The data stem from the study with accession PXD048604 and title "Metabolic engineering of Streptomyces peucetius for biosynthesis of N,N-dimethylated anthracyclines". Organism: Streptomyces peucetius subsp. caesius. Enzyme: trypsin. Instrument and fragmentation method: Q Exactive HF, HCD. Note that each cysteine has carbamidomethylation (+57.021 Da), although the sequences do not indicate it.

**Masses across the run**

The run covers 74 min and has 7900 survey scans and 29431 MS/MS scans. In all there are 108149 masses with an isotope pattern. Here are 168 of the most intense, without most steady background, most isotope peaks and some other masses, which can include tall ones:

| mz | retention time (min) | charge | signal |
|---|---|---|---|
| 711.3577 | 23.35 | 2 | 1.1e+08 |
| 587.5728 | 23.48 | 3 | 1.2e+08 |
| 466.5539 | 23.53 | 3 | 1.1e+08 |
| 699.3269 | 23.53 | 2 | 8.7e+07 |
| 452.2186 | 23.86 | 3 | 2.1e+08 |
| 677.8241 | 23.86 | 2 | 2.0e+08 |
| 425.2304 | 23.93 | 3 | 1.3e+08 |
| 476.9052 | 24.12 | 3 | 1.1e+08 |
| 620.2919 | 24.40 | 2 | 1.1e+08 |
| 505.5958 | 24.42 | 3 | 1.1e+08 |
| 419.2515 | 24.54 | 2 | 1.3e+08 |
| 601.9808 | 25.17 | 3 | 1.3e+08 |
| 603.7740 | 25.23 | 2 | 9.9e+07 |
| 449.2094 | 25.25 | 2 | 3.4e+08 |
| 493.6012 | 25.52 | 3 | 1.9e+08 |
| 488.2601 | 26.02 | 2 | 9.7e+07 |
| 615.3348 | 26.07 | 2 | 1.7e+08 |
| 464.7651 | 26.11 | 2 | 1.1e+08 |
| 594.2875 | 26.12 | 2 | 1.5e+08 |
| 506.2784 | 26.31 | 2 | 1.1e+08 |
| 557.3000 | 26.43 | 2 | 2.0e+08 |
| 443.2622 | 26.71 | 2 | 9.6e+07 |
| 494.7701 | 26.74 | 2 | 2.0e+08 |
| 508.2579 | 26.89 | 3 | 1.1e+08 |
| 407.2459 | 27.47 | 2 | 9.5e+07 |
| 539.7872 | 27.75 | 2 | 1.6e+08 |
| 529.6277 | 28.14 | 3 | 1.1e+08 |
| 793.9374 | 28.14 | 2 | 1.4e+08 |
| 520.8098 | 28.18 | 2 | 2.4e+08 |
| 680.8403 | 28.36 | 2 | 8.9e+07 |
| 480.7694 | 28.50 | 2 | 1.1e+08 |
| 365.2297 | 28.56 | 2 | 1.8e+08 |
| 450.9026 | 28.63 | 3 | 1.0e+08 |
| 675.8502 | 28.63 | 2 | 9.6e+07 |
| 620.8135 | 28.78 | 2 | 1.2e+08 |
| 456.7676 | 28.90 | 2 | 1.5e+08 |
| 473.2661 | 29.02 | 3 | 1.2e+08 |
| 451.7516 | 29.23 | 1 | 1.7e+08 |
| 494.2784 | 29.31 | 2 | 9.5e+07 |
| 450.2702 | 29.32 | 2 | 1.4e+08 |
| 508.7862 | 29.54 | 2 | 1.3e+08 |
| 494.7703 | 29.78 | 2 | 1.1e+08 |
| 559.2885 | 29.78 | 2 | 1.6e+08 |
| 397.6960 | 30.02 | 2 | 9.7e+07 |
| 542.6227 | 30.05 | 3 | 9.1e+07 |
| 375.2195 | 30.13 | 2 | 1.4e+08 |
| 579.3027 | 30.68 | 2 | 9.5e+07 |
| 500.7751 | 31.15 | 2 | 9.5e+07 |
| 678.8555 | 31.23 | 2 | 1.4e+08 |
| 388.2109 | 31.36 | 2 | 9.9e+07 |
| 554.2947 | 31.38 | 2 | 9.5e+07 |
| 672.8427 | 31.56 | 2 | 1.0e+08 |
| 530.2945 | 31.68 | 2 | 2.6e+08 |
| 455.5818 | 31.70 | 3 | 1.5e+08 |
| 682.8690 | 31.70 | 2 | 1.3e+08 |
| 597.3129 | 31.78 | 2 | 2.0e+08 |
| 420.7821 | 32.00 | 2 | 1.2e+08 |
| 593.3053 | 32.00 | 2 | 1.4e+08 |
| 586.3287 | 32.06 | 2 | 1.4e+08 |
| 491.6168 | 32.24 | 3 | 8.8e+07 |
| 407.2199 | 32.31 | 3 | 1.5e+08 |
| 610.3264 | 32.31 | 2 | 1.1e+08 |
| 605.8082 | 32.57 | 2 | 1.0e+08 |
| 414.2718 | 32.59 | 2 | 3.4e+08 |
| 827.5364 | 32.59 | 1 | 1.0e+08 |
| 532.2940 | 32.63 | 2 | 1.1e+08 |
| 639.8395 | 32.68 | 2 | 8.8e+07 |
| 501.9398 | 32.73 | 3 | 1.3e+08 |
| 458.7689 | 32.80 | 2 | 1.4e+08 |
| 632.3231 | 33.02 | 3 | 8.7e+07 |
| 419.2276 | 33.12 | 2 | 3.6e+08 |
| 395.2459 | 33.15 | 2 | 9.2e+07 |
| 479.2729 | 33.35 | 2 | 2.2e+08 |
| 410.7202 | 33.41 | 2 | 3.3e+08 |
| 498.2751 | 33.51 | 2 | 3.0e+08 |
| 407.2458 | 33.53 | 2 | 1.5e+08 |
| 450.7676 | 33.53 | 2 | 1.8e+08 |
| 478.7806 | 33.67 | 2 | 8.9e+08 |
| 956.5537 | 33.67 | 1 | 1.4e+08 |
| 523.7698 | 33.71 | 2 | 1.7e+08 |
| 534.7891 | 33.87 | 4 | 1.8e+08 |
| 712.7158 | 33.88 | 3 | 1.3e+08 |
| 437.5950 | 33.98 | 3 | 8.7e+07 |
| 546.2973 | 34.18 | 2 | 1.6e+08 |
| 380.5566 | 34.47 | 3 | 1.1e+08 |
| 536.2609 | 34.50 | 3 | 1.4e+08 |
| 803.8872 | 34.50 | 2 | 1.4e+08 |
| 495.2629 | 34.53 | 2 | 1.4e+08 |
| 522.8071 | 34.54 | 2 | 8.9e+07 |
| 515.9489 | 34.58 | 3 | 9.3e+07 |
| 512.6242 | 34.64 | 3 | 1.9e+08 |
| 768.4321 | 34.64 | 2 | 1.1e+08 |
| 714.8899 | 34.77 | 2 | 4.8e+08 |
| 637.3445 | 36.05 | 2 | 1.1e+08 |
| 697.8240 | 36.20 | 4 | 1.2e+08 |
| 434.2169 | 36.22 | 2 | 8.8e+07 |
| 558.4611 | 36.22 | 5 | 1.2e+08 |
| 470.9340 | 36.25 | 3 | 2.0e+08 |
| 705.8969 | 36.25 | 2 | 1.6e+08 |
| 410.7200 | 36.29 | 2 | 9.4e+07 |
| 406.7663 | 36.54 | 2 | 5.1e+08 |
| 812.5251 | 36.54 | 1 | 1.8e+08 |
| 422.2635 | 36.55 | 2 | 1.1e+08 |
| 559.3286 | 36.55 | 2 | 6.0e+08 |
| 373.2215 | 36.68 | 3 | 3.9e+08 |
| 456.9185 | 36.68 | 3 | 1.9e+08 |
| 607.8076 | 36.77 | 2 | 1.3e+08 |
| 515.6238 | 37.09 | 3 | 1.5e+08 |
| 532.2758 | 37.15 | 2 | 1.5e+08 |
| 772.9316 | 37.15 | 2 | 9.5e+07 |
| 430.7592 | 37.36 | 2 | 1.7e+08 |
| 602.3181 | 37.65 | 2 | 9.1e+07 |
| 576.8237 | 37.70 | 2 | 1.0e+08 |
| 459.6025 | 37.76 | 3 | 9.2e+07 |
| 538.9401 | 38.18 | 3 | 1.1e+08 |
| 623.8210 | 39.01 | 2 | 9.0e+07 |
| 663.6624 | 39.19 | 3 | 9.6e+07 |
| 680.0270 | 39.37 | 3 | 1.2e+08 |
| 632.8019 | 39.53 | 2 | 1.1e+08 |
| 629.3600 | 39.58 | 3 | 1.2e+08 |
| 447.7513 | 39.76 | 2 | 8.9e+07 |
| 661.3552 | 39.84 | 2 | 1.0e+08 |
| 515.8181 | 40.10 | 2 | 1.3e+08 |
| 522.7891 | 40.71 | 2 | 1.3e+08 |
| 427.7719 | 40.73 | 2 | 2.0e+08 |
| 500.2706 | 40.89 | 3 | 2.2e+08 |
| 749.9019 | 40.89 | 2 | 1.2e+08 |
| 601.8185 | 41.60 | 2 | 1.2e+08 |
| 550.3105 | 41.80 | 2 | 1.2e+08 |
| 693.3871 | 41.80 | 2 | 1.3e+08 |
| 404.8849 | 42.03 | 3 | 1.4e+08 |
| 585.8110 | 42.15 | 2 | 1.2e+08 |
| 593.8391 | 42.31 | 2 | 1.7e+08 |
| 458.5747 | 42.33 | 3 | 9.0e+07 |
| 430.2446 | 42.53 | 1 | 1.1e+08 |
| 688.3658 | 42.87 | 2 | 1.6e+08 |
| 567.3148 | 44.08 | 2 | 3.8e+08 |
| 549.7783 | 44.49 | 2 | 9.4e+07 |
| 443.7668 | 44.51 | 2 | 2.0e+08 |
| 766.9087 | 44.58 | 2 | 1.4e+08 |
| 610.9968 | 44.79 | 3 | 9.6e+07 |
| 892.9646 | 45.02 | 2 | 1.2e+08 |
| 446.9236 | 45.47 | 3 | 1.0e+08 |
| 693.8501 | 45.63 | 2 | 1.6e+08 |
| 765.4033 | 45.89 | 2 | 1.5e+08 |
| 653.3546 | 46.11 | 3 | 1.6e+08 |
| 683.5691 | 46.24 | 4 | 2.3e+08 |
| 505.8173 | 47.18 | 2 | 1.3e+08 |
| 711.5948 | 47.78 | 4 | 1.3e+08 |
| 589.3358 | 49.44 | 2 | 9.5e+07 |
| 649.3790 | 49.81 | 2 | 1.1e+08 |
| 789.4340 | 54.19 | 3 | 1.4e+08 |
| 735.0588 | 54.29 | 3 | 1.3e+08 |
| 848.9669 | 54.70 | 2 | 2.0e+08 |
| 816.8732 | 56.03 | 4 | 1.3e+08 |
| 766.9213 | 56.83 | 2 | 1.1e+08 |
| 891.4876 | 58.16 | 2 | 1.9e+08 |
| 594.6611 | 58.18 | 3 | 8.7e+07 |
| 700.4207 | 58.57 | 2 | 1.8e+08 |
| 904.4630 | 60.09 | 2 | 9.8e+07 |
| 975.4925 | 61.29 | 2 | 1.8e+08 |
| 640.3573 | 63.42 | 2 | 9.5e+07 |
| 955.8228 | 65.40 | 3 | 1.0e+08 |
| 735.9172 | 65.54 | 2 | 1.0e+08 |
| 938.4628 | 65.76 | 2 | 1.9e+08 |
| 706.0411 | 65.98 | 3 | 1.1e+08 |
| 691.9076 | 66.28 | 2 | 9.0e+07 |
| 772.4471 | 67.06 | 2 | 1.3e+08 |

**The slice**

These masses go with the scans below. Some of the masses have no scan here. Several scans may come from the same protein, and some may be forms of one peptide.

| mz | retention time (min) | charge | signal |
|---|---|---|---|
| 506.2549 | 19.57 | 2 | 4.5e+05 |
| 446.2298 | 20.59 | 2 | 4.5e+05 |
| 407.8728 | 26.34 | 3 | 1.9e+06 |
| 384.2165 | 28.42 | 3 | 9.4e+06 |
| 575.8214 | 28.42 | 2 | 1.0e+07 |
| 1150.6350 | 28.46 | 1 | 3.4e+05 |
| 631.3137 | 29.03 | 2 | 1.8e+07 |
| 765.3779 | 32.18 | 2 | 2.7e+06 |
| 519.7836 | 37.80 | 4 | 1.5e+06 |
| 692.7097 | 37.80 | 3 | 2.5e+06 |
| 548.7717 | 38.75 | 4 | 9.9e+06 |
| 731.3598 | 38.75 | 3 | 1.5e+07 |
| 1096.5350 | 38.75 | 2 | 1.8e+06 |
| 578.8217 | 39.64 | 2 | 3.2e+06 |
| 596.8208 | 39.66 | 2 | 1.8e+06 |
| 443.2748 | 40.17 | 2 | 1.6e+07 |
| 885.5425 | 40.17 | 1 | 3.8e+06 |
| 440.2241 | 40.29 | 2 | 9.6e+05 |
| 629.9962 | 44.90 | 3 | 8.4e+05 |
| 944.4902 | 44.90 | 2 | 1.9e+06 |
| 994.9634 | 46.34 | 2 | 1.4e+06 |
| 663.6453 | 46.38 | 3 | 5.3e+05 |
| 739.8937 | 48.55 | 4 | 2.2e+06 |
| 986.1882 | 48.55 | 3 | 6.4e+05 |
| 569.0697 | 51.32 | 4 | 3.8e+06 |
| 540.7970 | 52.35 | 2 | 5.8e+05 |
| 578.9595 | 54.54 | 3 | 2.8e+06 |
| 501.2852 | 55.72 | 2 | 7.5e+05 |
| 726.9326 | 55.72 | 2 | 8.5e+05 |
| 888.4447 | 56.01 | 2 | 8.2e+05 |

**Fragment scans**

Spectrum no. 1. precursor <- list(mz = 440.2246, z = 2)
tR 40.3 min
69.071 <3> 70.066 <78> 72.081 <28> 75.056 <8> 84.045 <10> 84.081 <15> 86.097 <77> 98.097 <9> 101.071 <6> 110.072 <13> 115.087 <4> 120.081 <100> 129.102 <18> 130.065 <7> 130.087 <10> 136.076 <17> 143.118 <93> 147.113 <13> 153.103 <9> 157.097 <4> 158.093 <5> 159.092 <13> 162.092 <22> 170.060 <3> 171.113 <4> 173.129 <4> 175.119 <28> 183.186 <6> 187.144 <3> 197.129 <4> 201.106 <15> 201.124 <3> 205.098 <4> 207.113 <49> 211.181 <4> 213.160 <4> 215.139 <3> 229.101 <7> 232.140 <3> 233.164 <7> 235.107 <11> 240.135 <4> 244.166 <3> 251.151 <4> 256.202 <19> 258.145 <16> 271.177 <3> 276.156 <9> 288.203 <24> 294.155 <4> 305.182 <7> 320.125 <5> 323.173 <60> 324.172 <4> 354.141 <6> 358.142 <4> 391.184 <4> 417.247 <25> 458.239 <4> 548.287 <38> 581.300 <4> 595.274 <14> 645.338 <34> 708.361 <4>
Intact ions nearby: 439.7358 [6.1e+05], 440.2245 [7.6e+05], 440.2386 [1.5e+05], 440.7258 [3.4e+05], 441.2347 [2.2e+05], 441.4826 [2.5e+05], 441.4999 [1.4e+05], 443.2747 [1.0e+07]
Proposed sequence: FSPMELR
Match confidence: almost certain
Peak assignments:
  70.066 P immonium
  84.045 E-H2O immonium
  86.097 L/I immonium
  120.081 F immonium
  158.093 y1-NH3
  175.119 y1
  201.106 internal PM-CO
  207.113 a2
  229.101 internal PM
  235.107 b2
  271.177 y2-NH3
  288.203 y2
  323.173 y5 2+
  358.142 internal PME
  417.247 y3
  548.287 y4
  645.338 y5

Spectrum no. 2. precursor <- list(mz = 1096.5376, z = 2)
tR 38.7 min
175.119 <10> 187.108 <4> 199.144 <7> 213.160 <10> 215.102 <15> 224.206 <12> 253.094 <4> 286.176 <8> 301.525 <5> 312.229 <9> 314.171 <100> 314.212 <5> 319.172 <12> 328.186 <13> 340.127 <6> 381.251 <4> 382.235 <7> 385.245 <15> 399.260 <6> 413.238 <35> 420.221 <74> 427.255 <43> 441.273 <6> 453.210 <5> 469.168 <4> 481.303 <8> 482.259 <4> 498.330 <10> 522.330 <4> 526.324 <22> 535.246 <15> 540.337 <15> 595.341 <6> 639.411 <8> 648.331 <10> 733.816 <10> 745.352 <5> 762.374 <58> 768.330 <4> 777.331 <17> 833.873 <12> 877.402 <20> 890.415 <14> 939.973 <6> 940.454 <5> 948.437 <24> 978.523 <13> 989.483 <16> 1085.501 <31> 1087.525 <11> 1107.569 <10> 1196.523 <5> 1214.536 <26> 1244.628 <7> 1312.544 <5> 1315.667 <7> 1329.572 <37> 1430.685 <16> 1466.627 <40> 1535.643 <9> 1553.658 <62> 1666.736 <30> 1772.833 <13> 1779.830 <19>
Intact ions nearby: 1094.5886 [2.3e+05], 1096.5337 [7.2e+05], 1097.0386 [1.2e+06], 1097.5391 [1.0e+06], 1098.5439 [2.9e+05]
Proposed sequence: VDVVLLSHDEHADNLDTSGR
Match confidence: almost certain
Peak assignments:
  175.119 y1
  187.108 a2
  199.144 internal VV
  213.160 internal VL
  215.102 b2
  253.094 internal HD
  286.176 a3
  312.229 internal VVL
  314.171 b3
  319.172 y3
  340.127 internal SHD
  385.245 a4
  413.238 b4
  420.221 y4
  427.255 internal DVVL
  453.210 internal LSHD
  469.168 internal SHDE
  498.330 a5
  526.324 b5
  535.246 y5
  639.411 b6
  648.331 y6
  733.816 y13 2+
  745.352 y7-NH3
  762.374 y7
  768.330 y14-H2O 2+
  777.331 y14 2+
  833.873 y15 2+
  877.402 y8
  890.415 y16 2+
  948.437 y9
  978.523 b9
  989.483 y18 2+
  1085.501 y10
  1087.525 precursor-H2O 2+
  1107.569 b10
  1196.523 y11-H2O
  1214.536 y11
  1244.628 b11
  1312.544 y12-NH3
  1315.667 b12
  1329.572 y12
  1430.685 b13
  1466.627 y13
  1535.643 y14-H2O
  1553.658 y14
  1666.736 y15
  1772.833 b16
  1779.830 y16

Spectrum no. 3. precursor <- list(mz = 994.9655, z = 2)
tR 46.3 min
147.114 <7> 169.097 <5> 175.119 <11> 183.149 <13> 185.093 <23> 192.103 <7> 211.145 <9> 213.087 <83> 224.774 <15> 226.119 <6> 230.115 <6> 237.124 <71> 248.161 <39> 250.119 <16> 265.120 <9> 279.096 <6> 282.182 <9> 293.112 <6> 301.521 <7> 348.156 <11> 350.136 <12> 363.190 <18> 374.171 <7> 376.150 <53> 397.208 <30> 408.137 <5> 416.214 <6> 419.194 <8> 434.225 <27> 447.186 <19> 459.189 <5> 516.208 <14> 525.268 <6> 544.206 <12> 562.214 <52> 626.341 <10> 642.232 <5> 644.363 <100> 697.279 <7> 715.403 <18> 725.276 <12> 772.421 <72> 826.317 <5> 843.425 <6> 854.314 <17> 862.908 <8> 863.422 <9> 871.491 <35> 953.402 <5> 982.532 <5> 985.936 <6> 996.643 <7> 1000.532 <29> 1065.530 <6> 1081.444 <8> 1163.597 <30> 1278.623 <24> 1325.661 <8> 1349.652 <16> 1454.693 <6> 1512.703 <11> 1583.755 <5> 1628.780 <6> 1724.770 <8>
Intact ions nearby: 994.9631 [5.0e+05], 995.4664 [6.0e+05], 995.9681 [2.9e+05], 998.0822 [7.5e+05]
Proposed sequence: TYPDYADYEVGAPIADTK
Match confidence: almost certain
Peak assignments:
  147.114 y1
  169.097 internal AP
  183.149 internal PI-CO
  185.093 internal PD-CO
  211.145 internal PI
  213.087 internal PD
  226.119 internal GAP
  237.124 a2
  248.161 y2
  265.120 b2
  279.096 internal DY
  282.182 internal API
  293.112 internal YE
  350.136 internal DYA
  363.190 y3
  376.150 internal YPD
  397.208 internal PIAD
  416.214 y4-H2O
  434.225 y4
  447.186 internal PDYA
  459.189 b4-H2O
  562.214 internal PDYAD
  644.363 y6
  715.403 y7
  725.276 internal PDYADY
  772.421 y8
  826.317 b7
  862.908 y16 2+
  871.491 y9
  982.532 y10-H2O
  1000.532 y10
  1163.597 y11
  1278.623 y12
  1349.652 y13

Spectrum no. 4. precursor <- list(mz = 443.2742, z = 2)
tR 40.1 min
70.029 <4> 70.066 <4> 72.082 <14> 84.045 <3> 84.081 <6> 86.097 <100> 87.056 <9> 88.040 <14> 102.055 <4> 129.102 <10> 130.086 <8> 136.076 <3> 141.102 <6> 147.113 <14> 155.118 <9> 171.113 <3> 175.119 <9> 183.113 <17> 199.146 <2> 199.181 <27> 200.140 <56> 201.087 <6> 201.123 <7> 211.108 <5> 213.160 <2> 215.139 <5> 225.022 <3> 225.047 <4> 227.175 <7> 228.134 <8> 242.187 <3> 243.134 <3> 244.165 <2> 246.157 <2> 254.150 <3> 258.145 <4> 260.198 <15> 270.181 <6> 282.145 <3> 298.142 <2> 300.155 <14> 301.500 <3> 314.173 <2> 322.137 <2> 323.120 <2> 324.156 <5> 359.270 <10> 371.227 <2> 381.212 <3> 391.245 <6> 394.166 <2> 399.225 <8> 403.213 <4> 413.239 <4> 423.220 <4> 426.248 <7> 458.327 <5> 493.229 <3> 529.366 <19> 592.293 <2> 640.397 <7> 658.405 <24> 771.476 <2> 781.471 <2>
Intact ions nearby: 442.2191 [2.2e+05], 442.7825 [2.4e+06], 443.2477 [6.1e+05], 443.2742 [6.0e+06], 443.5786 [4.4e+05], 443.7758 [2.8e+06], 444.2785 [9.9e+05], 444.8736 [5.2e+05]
Proposed sequence: NLEAVVLK
Match confidence: almost certain
Peak assignments:
  72.082 V immonium
  84.045 E-H2O immonium
  84.081 K-NH3 immonium
  86.097 L/I immonium
  87.056 a1
  102.055 E immonium
  129.102 y1-H2O
  130.086 y1-NH3
  147.113 y1
  171.113 internal AV
  200.140 a2
  201.087 internal EA
  211.108 b2-NH3
  213.160 internal VL
  215.139 internal LE-CO
  228.134 b2
  242.187 y2-H2O
  243.134 internal LE
  260.198 y2
  270.181 internal AVV
  282.145 internal EAV-H2O
  300.155 internal EAV
  314.173 internal LEA
  359.270 y3
  399.225 internal EAVV
  413.239 internal LEAV
  458.327 y4
  529.366 y5
  640.397 y6-H2O
  658.405 y6

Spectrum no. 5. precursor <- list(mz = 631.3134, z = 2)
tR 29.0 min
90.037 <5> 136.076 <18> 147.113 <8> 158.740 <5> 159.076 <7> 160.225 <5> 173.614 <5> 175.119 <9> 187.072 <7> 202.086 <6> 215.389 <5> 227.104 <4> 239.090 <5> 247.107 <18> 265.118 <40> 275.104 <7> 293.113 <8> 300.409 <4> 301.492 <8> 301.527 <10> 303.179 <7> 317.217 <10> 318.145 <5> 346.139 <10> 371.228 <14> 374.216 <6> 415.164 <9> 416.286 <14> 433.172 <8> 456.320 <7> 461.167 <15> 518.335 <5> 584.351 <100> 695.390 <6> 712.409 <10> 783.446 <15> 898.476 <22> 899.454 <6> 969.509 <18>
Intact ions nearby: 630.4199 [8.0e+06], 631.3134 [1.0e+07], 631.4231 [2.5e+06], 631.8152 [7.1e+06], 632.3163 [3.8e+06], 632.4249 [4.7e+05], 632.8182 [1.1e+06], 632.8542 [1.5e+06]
Proposed sequence: EYADAQPLAGAR
Match confidence: almost certain
Peak assignments:
  136.076 Y immonium
  159.076 internal AD-CO
  175.119 y1
  187.072 internal AD
  265.118 a2
  275.104 b2-H2O
  293.113 b2
  303.179 y3
  346.139 b3-H2O
  374.216 y4
  461.167 b4-H2O
  584.351 y6
  695.390 y7-NH3
  712.409 y7
  783.446 y8
  898.476 y9
  969.509 y10

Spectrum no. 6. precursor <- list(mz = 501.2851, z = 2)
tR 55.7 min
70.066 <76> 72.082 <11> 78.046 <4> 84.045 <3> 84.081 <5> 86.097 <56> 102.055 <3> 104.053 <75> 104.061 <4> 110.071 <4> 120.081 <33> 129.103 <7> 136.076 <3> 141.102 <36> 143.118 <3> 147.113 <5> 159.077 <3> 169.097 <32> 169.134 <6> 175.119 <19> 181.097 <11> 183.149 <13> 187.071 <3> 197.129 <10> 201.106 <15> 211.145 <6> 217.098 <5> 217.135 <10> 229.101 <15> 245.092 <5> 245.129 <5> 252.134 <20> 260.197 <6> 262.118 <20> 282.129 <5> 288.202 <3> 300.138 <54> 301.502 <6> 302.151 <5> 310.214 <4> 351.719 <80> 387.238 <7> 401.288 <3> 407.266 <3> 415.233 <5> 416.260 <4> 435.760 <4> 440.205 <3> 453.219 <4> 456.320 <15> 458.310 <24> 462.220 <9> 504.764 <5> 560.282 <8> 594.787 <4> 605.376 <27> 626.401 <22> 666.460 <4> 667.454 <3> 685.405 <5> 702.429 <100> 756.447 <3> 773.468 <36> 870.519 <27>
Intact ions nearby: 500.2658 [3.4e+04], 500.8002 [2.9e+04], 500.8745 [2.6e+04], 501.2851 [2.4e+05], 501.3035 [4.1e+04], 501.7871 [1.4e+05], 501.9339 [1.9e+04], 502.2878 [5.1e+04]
Proposed sequence: MPAPFGLIR
Match confidence: almost certain
Peak assignments:
  70.066 P immonium
  86.097 L/I immonium
  104.053 M immonium
  120.081 F immonium
  141.102 internal PA-CO
  169.097 internal PA
  175.119 y1
  201.106 a2
  217.135 internal PF-CO
  229.101 b2
  245.129 internal PF
  282.129 b3-H2O
  288.202 y2
  300.138 b3
  302.151 internal PFG
  351.719 y6 2+
  387.238 y7 2+
  401.288 y3
  415.233 internal PFGL
  435.760 y8 2+
  458.310 y4
  605.376 y5
  685.405 y6-NH3
  702.429 y6
  756.447 y7-NH3
  773.468 y7
  870.519 y8

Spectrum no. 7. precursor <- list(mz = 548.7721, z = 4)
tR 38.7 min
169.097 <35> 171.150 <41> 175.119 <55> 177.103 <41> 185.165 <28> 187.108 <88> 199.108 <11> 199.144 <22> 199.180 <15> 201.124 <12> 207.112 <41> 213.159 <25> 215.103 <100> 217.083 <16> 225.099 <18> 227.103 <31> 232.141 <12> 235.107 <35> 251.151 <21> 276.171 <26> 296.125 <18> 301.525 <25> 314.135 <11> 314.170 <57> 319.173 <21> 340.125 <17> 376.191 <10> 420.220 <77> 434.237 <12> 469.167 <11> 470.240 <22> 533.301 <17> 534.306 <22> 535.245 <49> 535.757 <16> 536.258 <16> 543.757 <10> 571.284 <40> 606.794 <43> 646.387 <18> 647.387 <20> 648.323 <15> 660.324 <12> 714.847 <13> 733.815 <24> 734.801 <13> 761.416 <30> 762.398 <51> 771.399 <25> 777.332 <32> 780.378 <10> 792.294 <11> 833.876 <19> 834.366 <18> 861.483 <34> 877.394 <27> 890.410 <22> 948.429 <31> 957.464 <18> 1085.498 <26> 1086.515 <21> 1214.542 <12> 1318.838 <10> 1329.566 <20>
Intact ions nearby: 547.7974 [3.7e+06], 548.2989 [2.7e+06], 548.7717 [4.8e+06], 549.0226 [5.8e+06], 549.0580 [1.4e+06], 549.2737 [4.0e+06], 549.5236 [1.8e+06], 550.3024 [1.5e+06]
Same neutral mass as scan 2, at another charge and at about the same time. The peaks in common include scan 2's y9, y10, y11, y12, y13 2+, y14 2+, y15 2+ and y16 2+.
Proposed sequence: VDVVLLSHDEHADNLDTSGR
Match confidence: almost certain
Peak assignments:
  171.150 internal VV-CO
  175.119 y1
  185.165 internal VL-CO
  187.108 a2
  199.144 internal VV
  201.124 internal LS
  213.159 internal VL
  215.103 b2
  217.083 internal DT
  225.099 internal SH
  232.141 y2
  314.170 b3
  319.173 y3
  340.125 internal SHD
  420.220 y4
  469.167 internal SHDE
  535.245 y5
  648.323 y6
  733.815 y13 2+
  777.332 y14 2+
  833.876 y15 2+
  877.394 y8
  890.410 y16 2+
  948.429 y9
  1085.498 y10
  1214.542 y11
  1329.566 y12

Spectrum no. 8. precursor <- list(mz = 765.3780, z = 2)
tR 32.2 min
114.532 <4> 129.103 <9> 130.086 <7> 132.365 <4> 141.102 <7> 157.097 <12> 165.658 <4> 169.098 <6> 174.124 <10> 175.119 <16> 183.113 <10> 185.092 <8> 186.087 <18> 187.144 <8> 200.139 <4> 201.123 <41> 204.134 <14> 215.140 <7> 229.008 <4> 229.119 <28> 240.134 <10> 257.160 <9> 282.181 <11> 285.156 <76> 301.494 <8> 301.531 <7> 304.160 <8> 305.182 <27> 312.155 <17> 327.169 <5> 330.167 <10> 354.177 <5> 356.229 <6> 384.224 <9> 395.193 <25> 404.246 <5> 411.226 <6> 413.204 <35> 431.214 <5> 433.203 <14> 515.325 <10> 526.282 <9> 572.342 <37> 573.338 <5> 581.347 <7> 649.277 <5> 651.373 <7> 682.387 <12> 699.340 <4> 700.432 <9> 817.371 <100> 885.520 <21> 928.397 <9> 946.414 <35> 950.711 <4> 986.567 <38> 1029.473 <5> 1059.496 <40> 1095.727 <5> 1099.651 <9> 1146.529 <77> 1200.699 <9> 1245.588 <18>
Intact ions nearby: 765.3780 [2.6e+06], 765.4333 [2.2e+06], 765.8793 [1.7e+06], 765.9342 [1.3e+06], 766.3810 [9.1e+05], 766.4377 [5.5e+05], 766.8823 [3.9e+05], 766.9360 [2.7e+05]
Proposed sequence: VGQVSLEPATDEER
Match confidence: almost certain
Peak assignments:
  129.103 a2
  141.102 internal PA-CO
  157.097 b2
  169.098 internal PA
  175.119 y1
  183.113 internal SL-H2O
  186.087 internal GQ
  201.123 internal SL
  257.160 a3
  285.156 b3
  304.160 y2
  312.155 internal SLE-H2O
  330.167 internal SLE
  356.229 a4
  384.224 b4
  411.226 internal LEPA
  433.203 y3
  649.277 y5
  817.371 y7
  928.397 y8-H2O
  946.414 y8
  1059.496 y9
  1146.529 y10
  1245.588 y11

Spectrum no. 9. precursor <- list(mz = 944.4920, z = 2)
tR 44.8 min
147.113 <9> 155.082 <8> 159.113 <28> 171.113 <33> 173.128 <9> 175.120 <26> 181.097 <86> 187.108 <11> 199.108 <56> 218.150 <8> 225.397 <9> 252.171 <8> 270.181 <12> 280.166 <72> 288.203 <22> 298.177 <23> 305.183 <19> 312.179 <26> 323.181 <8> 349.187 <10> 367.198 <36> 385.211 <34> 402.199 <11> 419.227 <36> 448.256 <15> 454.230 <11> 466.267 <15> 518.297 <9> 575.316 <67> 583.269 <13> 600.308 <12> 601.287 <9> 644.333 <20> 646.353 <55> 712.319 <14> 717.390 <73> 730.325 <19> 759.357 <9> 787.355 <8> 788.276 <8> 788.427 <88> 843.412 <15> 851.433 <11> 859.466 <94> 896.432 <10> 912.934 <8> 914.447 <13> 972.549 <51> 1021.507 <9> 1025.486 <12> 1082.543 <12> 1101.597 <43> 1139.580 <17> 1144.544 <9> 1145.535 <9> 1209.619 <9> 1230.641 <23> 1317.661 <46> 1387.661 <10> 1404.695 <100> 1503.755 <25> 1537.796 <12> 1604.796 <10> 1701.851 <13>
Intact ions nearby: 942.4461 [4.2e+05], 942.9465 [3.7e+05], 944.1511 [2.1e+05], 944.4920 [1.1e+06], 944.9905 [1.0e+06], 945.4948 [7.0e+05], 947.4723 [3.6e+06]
Proposed sequence: SVPTVSSEELAAAAGVNSAK
Match confidence: almost certain
Peak assignments:
  147.113 y1
  159.113 a2
  171.113 internal PT-CO
  181.097 internal PT-H2O
  187.108 b2
  199.108 internal PT
  218.150 y2
  280.166 internal VPT-H2O
  298.177 internal VPT
  305.183 y3
  367.198 b4-H2O
  385.211 b4
  402.199 y4-NH3
  419.227 y4
  466.267 b5-H2O
  518.297 y5
  575.316 y6
  601.287 internal PTVSSE
  646.353 y7
  717.390 y8
  788.427 y9
  851.433 y18 2+
  859.466 y10
  972.549 y11
  1082.543 b11-H2O
  1101.597 y12
  1230.641 y13
  1317.661 y14
  1387.661 y15-NH3
  1404.695 y15
  1503.755 y16
  1604.796 y17
  1701.851 y18

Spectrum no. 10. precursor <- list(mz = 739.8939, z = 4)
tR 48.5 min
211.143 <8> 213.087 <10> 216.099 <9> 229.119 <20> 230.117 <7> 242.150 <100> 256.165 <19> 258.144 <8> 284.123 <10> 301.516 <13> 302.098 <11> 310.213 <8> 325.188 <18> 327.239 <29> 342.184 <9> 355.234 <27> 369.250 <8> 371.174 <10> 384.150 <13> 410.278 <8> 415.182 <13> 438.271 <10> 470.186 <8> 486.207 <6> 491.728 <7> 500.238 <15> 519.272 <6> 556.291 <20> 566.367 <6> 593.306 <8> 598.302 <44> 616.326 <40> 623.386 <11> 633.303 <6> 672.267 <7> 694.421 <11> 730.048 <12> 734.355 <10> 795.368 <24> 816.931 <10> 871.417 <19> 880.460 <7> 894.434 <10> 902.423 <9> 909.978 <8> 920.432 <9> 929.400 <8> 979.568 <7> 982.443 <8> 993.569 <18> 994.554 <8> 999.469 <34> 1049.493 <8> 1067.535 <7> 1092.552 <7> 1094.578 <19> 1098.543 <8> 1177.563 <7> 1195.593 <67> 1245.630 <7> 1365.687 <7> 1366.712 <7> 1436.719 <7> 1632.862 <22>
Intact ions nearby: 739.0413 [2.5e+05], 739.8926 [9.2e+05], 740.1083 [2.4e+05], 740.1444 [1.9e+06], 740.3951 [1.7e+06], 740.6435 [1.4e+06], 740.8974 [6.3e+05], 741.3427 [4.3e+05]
Proposed sequence: VAALIDADPAMAGKPVAGIPVQHTDELEK
Match confidence: highly likely
Peak assignments:
  211.143 internal IP
  213.087 internal DP
  229.119 internal ID
  242.150 b3
  256.165 internal AAL
  258.144 y2-H2O
  284.123 internal ADP
  302.098 internal DAD
  310.213 internal IPV
  325.188 internal PVQ
  327.239 a4
  355.234 b4
  369.250 internal AALI
  371.174 internal PAMA
  415.182 internal IDAD
  438.271 internal IPVQ
  491.728 y8-NH3 2+
  500.238 y8 2+
  556.291 internal PAMAGK
  598.302 y10 2+
  633.303 y5
  730.048 y21 3+
  734.355 y6
  816.931 y15 2+
  871.417 y7
  982.443 y8-NH3
  999.469 y8
  1094.578 y21 2+
  1098.543 y9
  1177.563 y10-H2O
  1195.593 y10
  1365.687 y12
  1436.719 y13
  1632.862 y15

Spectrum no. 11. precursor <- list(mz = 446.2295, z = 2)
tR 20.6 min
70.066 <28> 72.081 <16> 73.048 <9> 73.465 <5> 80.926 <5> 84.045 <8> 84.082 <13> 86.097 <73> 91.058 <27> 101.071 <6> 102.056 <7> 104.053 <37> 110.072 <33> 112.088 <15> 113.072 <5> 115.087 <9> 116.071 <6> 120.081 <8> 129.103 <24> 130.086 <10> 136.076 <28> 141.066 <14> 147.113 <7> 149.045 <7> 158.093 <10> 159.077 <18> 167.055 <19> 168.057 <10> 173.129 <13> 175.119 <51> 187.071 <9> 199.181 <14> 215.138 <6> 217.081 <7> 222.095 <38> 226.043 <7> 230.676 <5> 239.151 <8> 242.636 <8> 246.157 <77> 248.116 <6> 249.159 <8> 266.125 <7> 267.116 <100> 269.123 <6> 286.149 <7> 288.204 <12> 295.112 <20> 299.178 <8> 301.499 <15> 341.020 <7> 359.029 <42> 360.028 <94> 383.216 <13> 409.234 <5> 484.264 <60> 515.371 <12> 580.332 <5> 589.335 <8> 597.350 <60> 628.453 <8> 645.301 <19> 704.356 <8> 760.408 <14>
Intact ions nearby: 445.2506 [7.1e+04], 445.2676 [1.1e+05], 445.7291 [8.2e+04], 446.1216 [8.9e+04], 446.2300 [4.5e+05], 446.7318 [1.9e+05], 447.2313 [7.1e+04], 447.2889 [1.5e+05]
Proposed sequence: MYITHAR
Match confidence: highly likely
Peak assignments:
  86.097 L/I immonium
  104.053 M immonium
  110.072 H immonium
  112.088 R-NH3 immonium
  136.076 Y immonium
  158.093 y1-NH3
  175.119 y1
  215.138 internal IT
  242.636 y4 2+
  246.157 y2
  267.116 a2
  295.112 b2
  299.178 y5 2+
  383.216 y3
  484.264 y4
  597.350 y5
  760.408 y6

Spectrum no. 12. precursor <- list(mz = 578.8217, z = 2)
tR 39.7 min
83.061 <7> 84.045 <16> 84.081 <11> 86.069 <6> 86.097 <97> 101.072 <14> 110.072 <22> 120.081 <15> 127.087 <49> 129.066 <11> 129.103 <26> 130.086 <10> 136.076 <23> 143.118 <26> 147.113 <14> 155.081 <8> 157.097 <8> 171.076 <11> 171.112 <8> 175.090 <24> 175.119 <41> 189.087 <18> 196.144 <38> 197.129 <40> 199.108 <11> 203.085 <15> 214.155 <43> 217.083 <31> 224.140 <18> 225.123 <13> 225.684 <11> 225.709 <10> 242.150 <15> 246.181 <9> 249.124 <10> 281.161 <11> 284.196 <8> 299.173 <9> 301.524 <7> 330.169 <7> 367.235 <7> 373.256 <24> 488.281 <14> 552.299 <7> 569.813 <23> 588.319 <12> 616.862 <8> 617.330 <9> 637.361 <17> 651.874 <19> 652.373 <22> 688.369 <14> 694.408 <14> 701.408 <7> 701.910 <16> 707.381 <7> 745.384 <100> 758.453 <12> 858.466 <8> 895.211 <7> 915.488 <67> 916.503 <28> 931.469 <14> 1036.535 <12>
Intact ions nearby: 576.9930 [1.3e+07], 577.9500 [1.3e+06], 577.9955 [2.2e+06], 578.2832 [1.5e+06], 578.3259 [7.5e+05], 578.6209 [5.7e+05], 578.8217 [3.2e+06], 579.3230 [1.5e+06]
Proposed sequence: QLGLGAEDVVR
Match confidence: almost certain
Peak assignments:
  84.045 E-H2O immonium
  86.097 L/I immonium
  101.072 a1
  129.066 internal GA
  143.118 internal LG-CO
  171.112 internal LG
  175.119 y1
  214.155 a2
  224.140 b2-H2O
  225.123 b2-NH3
  242.150 b2
  281.161 b3-H2O
  284.196 internal LGL
  299.173 b3
  373.256 y3
  488.281 y4
  569.813 precursor-H2O 2+
  617.330 y5
  688.369 y6
  745.384 y7
  858.466 y8
  915.488 y9

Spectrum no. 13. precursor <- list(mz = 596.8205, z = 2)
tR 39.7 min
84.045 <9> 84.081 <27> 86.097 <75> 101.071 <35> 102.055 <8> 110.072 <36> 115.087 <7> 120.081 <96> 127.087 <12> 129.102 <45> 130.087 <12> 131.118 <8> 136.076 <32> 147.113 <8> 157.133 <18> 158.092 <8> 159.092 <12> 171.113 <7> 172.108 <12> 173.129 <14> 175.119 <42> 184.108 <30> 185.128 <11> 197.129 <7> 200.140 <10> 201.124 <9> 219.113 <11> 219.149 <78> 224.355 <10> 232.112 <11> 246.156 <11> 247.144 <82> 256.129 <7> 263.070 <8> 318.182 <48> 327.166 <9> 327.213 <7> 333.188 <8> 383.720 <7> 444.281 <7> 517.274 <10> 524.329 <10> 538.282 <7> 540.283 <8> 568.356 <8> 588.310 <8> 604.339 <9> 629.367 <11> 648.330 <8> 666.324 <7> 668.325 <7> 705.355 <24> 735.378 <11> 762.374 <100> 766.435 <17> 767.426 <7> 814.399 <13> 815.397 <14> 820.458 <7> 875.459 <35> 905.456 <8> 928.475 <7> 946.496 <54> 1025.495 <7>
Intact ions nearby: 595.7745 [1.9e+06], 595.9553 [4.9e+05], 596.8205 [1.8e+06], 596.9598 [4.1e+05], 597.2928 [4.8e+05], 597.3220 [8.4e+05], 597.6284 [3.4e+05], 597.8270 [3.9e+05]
Proposed sequence: VFALGGSVEASR
Match confidence: almost certain
Peak assignments:
  84.045 E-H2O immonium
  86.097 L/I immonium
  102.055 E immonium
  120.081 F immonium
  157.133 internal AL-CO
  158.092 y1-NH3
  171.113 internal LG
  175.119 y1
  185.128 internal AL
  219.113 internal FA
  219.149 a2
  247.144 b2
  318.182 b3
  333.188 y3
  538.282 y11-H2O 2+
  588.310 precursor-NH3 2+
  648.330 y6
  705.355 y7
  762.374 y8
  875.459 y9
  946.496 y10

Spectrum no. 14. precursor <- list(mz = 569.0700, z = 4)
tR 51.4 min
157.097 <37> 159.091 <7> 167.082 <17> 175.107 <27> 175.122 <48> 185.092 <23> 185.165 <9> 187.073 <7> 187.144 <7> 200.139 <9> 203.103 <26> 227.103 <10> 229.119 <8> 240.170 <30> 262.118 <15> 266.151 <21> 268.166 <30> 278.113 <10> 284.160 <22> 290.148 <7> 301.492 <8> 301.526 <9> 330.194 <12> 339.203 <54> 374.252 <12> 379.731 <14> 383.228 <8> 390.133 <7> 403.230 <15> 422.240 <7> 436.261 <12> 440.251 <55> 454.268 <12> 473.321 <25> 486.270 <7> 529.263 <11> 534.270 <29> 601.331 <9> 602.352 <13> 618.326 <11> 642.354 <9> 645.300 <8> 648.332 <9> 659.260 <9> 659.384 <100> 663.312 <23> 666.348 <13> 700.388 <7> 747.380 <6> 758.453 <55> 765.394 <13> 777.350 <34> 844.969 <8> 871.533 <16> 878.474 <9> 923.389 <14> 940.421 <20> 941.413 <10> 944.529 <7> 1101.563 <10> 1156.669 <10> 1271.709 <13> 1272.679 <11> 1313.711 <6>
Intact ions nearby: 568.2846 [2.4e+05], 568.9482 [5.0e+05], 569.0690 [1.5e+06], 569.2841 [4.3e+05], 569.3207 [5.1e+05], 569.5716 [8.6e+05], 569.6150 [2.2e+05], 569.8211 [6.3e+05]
Proposed sequence: none found

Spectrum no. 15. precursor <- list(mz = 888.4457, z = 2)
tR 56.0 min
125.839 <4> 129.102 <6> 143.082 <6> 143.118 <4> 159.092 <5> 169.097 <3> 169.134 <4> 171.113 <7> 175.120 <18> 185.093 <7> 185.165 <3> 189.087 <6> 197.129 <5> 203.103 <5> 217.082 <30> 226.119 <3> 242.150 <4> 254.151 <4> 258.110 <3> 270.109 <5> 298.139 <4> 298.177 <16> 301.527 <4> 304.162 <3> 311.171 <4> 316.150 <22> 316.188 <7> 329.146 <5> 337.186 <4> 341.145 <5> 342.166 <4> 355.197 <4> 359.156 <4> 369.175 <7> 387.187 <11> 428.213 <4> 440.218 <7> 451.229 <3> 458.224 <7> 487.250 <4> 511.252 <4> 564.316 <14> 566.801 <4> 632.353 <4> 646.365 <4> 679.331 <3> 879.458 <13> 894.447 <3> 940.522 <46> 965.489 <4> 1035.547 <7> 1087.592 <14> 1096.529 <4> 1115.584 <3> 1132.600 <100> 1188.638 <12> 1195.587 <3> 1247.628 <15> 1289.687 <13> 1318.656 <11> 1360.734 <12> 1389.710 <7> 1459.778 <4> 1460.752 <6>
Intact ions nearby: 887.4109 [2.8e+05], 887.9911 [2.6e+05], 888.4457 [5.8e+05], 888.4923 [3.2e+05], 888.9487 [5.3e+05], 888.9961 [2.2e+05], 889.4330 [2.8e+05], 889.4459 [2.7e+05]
Proposed sequence: SEVAAADPGVSIDLFER
Match confidence: almost certain
Peak assignments:
  143.082 internal AA
  143.118 internal VA-CO
  171.113 internal VA
  175.120 y1
  189.087 a2
  217.082 b2
  242.150 internal VAA
  254.151 internal PGV
  258.110 internal AAD
  270.109 internal DPG
  298.139 b3-H2O
  304.162 y2
  316.150 b3
  329.146 internal AAAD
  341.145 internal ADPG
  369.175 b4-H2O
  387.187 b4
  440.218 b5-H2O
  451.229 y3
  458.224 b5
  511.252 b6-H2O
  564.316 y4
  566.801 y10 2+
  679.331 y5
  879.458 y7
  1035.547 y9
  1115.584 y10-NH3
  1132.600 y10
  1247.628 y11
  1318.656 y12
  1389.710 y13
  1460.752 y14

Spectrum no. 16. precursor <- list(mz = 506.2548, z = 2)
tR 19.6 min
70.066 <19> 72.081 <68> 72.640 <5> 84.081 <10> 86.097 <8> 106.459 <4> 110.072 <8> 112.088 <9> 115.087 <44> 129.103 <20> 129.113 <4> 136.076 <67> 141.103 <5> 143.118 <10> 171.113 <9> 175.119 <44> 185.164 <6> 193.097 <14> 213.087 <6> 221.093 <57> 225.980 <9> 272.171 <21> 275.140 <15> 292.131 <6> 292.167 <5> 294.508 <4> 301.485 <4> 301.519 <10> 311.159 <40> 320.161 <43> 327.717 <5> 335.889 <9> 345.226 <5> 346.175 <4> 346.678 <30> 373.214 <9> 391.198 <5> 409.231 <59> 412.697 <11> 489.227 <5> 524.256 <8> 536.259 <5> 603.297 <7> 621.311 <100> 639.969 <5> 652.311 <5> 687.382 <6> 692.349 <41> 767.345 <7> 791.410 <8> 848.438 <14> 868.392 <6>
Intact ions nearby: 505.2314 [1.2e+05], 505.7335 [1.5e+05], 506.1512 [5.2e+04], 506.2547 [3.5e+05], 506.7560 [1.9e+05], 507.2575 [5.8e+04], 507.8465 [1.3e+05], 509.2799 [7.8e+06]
Proposed sequence: YGVAPDHPR
Match confidence: almost certain
Peak assignments:
  70.066 P immonium
  72.081 V immonium
  110.072 H immonium
  112.088 R-NH3 immonium
  129.113 R immonium
  136.076 Y immonium
  143.118 internal VA-CO
  171.113 internal VA
  175.119 y1
  193.097 a2
  213.087 internal PD
  221.093 b2
  272.171 y2
  292.167 a3
  311.159 y5 2+
  320.161 b3
  346.678 y6 2+
  391.198 b4
  409.231 y3
  524.256 y4
  603.297 y5-H2O
  621.311 y5
  692.349 y6
  791.410 y7
  848.438 y8

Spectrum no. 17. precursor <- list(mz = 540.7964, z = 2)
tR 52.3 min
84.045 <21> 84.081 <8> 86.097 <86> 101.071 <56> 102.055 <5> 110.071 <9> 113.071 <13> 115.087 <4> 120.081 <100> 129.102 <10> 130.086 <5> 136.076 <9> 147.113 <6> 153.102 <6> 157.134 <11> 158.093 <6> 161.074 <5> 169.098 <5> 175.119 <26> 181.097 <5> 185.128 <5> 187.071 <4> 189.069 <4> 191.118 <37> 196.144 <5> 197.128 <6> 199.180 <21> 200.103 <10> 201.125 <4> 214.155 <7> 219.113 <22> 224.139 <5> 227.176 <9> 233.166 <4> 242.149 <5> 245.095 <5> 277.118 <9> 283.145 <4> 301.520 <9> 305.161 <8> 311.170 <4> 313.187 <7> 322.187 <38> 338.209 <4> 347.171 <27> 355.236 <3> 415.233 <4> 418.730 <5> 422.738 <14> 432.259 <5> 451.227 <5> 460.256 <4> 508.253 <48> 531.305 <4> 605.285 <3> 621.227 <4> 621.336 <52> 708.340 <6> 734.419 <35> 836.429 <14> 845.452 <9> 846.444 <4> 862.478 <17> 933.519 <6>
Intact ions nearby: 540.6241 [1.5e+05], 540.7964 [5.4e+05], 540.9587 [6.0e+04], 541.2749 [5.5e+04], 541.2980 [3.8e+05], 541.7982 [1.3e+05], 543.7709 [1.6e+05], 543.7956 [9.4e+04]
Proposed sequence: FAQLLGEFR
Match confidence: almost certain
Peak assignments:
  84.045 E-H2O immonium
  86.097 L/I immonium
  101.071 Q immonium
  102.055 E immonium
  120.081 F immonium
  158.093 y1-NH3
  175.119 y1
  187.071 internal GE
  191.118 a2
  199.180 internal LL-CO
  200.103 internal AQ
  214.155 internal QL-CO
  219.113 b2
  227.176 internal LL
  242.149 internal QL
  277.118 internal EF
  305.161 y2-NH3
  311.170 y5 2+
  313.187 internal AQL
  322.187 y2
  347.171 b3
  355.236 internal QLL
  422.738 y7-H2O 2+
  432.259 a4
  451.227 y3
  460.256 b4
  508.253 y4
  621.336 y5
  734.419 y6
  845.452 y7-NH3
  862.478 y7
  933.519 y8

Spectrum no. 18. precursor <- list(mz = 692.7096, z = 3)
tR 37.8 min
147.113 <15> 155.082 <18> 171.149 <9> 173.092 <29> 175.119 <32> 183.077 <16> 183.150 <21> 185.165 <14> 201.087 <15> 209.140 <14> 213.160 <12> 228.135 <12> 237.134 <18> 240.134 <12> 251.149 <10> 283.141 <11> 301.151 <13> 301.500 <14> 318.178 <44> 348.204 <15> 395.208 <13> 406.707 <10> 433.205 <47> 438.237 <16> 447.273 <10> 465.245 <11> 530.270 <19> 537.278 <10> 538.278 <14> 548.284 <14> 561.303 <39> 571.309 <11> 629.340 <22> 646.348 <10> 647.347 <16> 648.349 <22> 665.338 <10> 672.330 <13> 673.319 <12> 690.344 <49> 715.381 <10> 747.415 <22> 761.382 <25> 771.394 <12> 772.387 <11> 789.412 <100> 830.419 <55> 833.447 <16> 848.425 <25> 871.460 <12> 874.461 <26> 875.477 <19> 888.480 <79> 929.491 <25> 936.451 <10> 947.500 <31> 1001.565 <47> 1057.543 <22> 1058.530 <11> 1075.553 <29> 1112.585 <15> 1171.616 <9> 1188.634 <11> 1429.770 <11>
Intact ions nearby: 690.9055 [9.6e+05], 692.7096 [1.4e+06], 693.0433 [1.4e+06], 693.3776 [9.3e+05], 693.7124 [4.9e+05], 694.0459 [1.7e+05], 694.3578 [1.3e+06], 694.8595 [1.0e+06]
Proposed sequence: EAPIHVSNVQLVVEKDGNK
Match confidence: almost certain
Peak assignments:
  147.113 y1
  173.092 a2
  183.077 b2-H2O
  185.165 internal LV-CO
  201.087 b2
  209.140 internal HV-CO
  213.160 internal LV
  228.135 internal VQ
  237.134 internal HV
  251.149 internal IH
  301.151 y3-NH3
  318.178 y3
  348.204 internal PIH
  395.208 y7 2+
  433.205 y4
  447.273 internal PIHV
  465.245 b9-H2O 2+
  530.270 b5-H2O
  538.278 b10 2+
  548.284 b5
  561.303 y5
  629.340 b6-H2O
  647.347 b6
  648.349 internal PIHVSN
  672.330 y6-H2O
  673.319 y6-NH3
  690.344 y6
  715.381 y13 2+
  771.394 y7-H2O
  772.387 y7-NH3
  789.412 y7
  830.419 b8-H2O
  833.447 y15 2+
  848.425 b8
  871.460 y8-NH3
  888.480 y8
  929.491 b9-H2O
  947.500 b9
  1001.565 y9
  1057.543 b10-H2O
  1058.530 b10-NH3
  1075.553 b10
  1112.585 y10-NH3
  1171.616 b11-NH3
  1188.634 b11
  1429.770 y13

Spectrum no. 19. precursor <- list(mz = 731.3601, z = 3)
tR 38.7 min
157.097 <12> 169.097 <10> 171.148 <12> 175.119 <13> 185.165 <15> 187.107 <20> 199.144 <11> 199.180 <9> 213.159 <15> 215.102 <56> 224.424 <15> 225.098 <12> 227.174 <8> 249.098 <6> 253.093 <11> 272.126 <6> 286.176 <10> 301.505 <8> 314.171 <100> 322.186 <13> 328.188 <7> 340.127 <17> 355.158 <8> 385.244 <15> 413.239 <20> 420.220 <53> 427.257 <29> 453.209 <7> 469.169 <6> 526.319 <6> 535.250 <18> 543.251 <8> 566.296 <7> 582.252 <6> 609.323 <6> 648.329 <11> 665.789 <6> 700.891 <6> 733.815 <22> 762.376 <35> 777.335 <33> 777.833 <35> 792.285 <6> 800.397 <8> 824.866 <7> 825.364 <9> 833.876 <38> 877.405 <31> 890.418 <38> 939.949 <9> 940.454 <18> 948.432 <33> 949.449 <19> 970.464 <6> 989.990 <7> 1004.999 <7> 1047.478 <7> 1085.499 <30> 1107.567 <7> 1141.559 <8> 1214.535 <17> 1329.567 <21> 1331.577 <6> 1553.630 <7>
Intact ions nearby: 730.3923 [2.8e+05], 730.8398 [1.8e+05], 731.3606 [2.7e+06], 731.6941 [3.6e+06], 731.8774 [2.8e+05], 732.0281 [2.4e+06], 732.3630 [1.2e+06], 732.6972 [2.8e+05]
Same neutral mass as scan 7, in a different charge state and at about the same time. Recurring here: scan 7's y9, y10, y11, y12, y13 2+, y14 2+, y15 2+ and y16 2+.
Proposed sequence: VDVVLLSHDEHADNLDTSGR
Match confidence: almost certain
Peak assignments:
  171.148 internal VV-CO
  175.119 y1
  185.165 internal VL-CO
  187.107 a2
  199.144 internal VV
  199.180 internal LL-CO
  213.159 internal VL
  215.102 b2
  225.098 internal SH
  227.174 internal LL
  253.093 internal HD
  286.176 a3
  314.171 b3
  340.127 internal SHD
  385.244 a4
  413.239 b4
  420.220 y4
  427.257 internal DVVL
  453.209 internal LSHD
  469.169 internal SHDE
  526.319 b5
  535.250 y5
  543.251 y10 2+
  648.329 y6
  733.815 y13 2+
  762.376 y7
  777.335 y14 2+
  777.833 y14 2+ isotope
  824.866 y15-H2O 2+
  825.364 y15-NH3 2+
  833.876 y15 2+
  877.405 y8
  890.418 y16 2+
  939.949 y17 2+
  940.454 y17 2+ isotope
  948.432 y9
  1085.499 y10
  1107.567 b10
  1214.535 y11
  1329.567 y12

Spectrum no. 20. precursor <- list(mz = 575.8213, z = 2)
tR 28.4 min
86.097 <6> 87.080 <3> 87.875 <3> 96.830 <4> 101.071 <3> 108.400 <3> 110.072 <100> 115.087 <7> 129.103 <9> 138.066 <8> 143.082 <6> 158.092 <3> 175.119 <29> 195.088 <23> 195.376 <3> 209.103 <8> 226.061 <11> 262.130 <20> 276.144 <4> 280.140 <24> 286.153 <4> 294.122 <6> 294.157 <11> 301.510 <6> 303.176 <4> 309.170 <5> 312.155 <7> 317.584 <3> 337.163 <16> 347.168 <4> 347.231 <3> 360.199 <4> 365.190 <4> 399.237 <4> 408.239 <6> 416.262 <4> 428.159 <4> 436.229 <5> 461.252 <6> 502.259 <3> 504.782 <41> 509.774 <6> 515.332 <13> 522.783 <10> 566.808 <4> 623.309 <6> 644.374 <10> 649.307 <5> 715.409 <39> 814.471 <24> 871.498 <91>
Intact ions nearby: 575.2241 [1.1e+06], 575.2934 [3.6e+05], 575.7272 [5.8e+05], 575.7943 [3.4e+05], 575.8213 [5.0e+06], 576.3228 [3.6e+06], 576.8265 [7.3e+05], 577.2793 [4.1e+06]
Proposed sequence: AAHGVAEVLQR
Match confidence: almost certain
Peak assignments:
  86.097 L/I immonium
  101.071 Q immonium
  110.072 H immonium
  115.087 a2
  143.082 b2
  158.092 y1-NH3
  175.119 y1
  195.088 internal HG
  209.103 internal AH
  262.130 b3-H2O
  280.140 b3
  286.153 y2-NH3
  294.157 internal HGV
  303.176 y2
  337.163 b4
  365.190 internal AHGV
  399.237 y3-NH3
  416.262 y3
  436.229 b5
  504.782 y9 2+
  515.332 y4
  644.374 y5
  715.409 y6
  814.471 y7
  871.498 y8

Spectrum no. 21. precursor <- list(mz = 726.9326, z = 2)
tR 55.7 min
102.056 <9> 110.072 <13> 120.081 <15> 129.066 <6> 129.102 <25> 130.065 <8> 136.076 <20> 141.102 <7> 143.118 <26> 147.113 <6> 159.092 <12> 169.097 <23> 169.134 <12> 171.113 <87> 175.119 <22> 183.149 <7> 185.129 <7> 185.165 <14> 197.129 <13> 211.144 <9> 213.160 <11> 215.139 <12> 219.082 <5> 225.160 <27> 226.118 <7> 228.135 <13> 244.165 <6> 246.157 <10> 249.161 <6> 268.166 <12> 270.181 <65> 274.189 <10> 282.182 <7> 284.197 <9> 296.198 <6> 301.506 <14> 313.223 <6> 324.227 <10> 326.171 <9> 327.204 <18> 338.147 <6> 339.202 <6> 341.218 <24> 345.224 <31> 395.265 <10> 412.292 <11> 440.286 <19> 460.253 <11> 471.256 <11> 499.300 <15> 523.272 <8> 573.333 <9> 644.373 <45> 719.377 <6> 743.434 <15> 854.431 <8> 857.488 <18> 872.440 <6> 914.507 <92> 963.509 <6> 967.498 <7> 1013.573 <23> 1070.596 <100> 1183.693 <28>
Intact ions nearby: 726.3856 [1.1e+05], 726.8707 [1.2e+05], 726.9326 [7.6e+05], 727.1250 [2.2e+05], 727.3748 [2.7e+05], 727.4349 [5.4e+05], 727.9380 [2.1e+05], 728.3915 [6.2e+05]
Proposed sequence: VAVLGVGNVALDVAR
Match confidence: almost certain
Peak assignments:
  143.118 a2
  171.113 b2
  175.119 y1
  185.129 internal AL
  185.165 internal VL-CO
  213.160 internal VL
  246.157 y2
  270.181 b3
  284.197 internal AVL
  327.204 internal LGVG
  341.218 internal AVLG
  345.224 y3
  412.292 a5
  440.286 b5
  460.253 y4
  573.333 y5
  644.373 y6
  857.488 y8
  914.507 y9
  1013.573 y10
  1070.596 y11

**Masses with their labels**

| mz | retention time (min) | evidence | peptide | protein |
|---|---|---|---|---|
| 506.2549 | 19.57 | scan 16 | YGVAPDHPR | ferredoxin--NADP(+) reductase (A0ABY6I740) |
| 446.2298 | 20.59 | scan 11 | MYITHAR | RidA family protein (A0ABY6I3M8) |
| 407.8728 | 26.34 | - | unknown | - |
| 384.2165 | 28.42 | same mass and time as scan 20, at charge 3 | AAHGVAEVLQR | - |
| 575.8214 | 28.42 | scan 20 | AAHGVAEVLQR | - |
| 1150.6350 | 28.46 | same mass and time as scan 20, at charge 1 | AAHGVAEVLQR | - |
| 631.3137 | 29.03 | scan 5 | EYADAQPLAGAR | - |
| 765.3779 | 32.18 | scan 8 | VGQVSLEPATDEER | - |
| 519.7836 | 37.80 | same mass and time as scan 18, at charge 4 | EAPIHVSNVQLVVEKDGNK | - |
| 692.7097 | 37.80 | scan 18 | EAPIHVSNVQLVVEKDGNK | - |
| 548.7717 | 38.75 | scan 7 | VDVVLLSHDEHADNLDTSGR | - |
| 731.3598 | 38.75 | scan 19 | VDVVLLSHDEHADNLDTSGR | - |
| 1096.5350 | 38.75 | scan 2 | VDVVLLSHDEHADNLDTSGR | - |
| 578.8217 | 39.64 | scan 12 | QLGLGAEDVVR | RidA family protein (A0ABY6I3M8) |
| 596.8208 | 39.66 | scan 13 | VFALGGSVEASR | - |
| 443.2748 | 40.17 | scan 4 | NLEAVVLK | - |
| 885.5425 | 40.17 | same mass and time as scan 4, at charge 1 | NLEAVVLK | - |
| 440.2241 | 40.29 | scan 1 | FSPMELR | ferredoxin--NADP(+) reductase (A0ABY6I740) |
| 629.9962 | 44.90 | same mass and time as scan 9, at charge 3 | SVPTVSSEELAAAAGVNSAK | rex |
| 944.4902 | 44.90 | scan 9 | SVPTVSSEELAAAAGVNSAK | rex |
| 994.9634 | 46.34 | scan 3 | TYPDYADYEVGAPIADTK | - |
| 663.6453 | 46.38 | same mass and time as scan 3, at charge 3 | TYPDYADYEVGAPIADTK | - |
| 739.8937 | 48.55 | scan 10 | VAALIDADPAMAGKPVAGIPVQHTDELEK | rex |
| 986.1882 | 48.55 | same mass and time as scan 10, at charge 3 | VAALIDADPAMAGKPVAGIPVQHTDELEK | rex |
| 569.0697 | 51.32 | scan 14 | unknown | - |
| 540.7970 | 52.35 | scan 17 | FAQLLGEFR | - |
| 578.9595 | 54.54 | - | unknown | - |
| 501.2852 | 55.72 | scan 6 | MPAPFGLIR | ferredoxin--NADP(+) reductase (A0ABY6I740) |
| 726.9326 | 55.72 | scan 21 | VAVLGVGNVALDVAR | ferredoxin--NADP(+) reductase (A0ABY6I740) |
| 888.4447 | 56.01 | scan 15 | SEVAAADPGVSIDLFER | ferredoxin--NADP(+) reductase (A0ABY6I740) |

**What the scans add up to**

- Scans 1, 6, 15, 16 and 21: 5 peptides of ferredoxin--NADP(+) reductase (OGH68_11430, A0ABY6I740). These scans cover residues 26-60, 150-164 and 207-213 of its 455 residues.
- Scans 9 and 10: 2 peptides of Redox-sensing transcriptional repressor Rex (rex, A0ABY6I9N2). These scans cover residues 38-57 and 121-149 of its 241 residues.
- Scans 11 and 12: 2 peptides of RidA family protein (OGH68_08915, A0ABY6I3M8). These scans cover residues 66-76 and 79-85 of its 137 residues.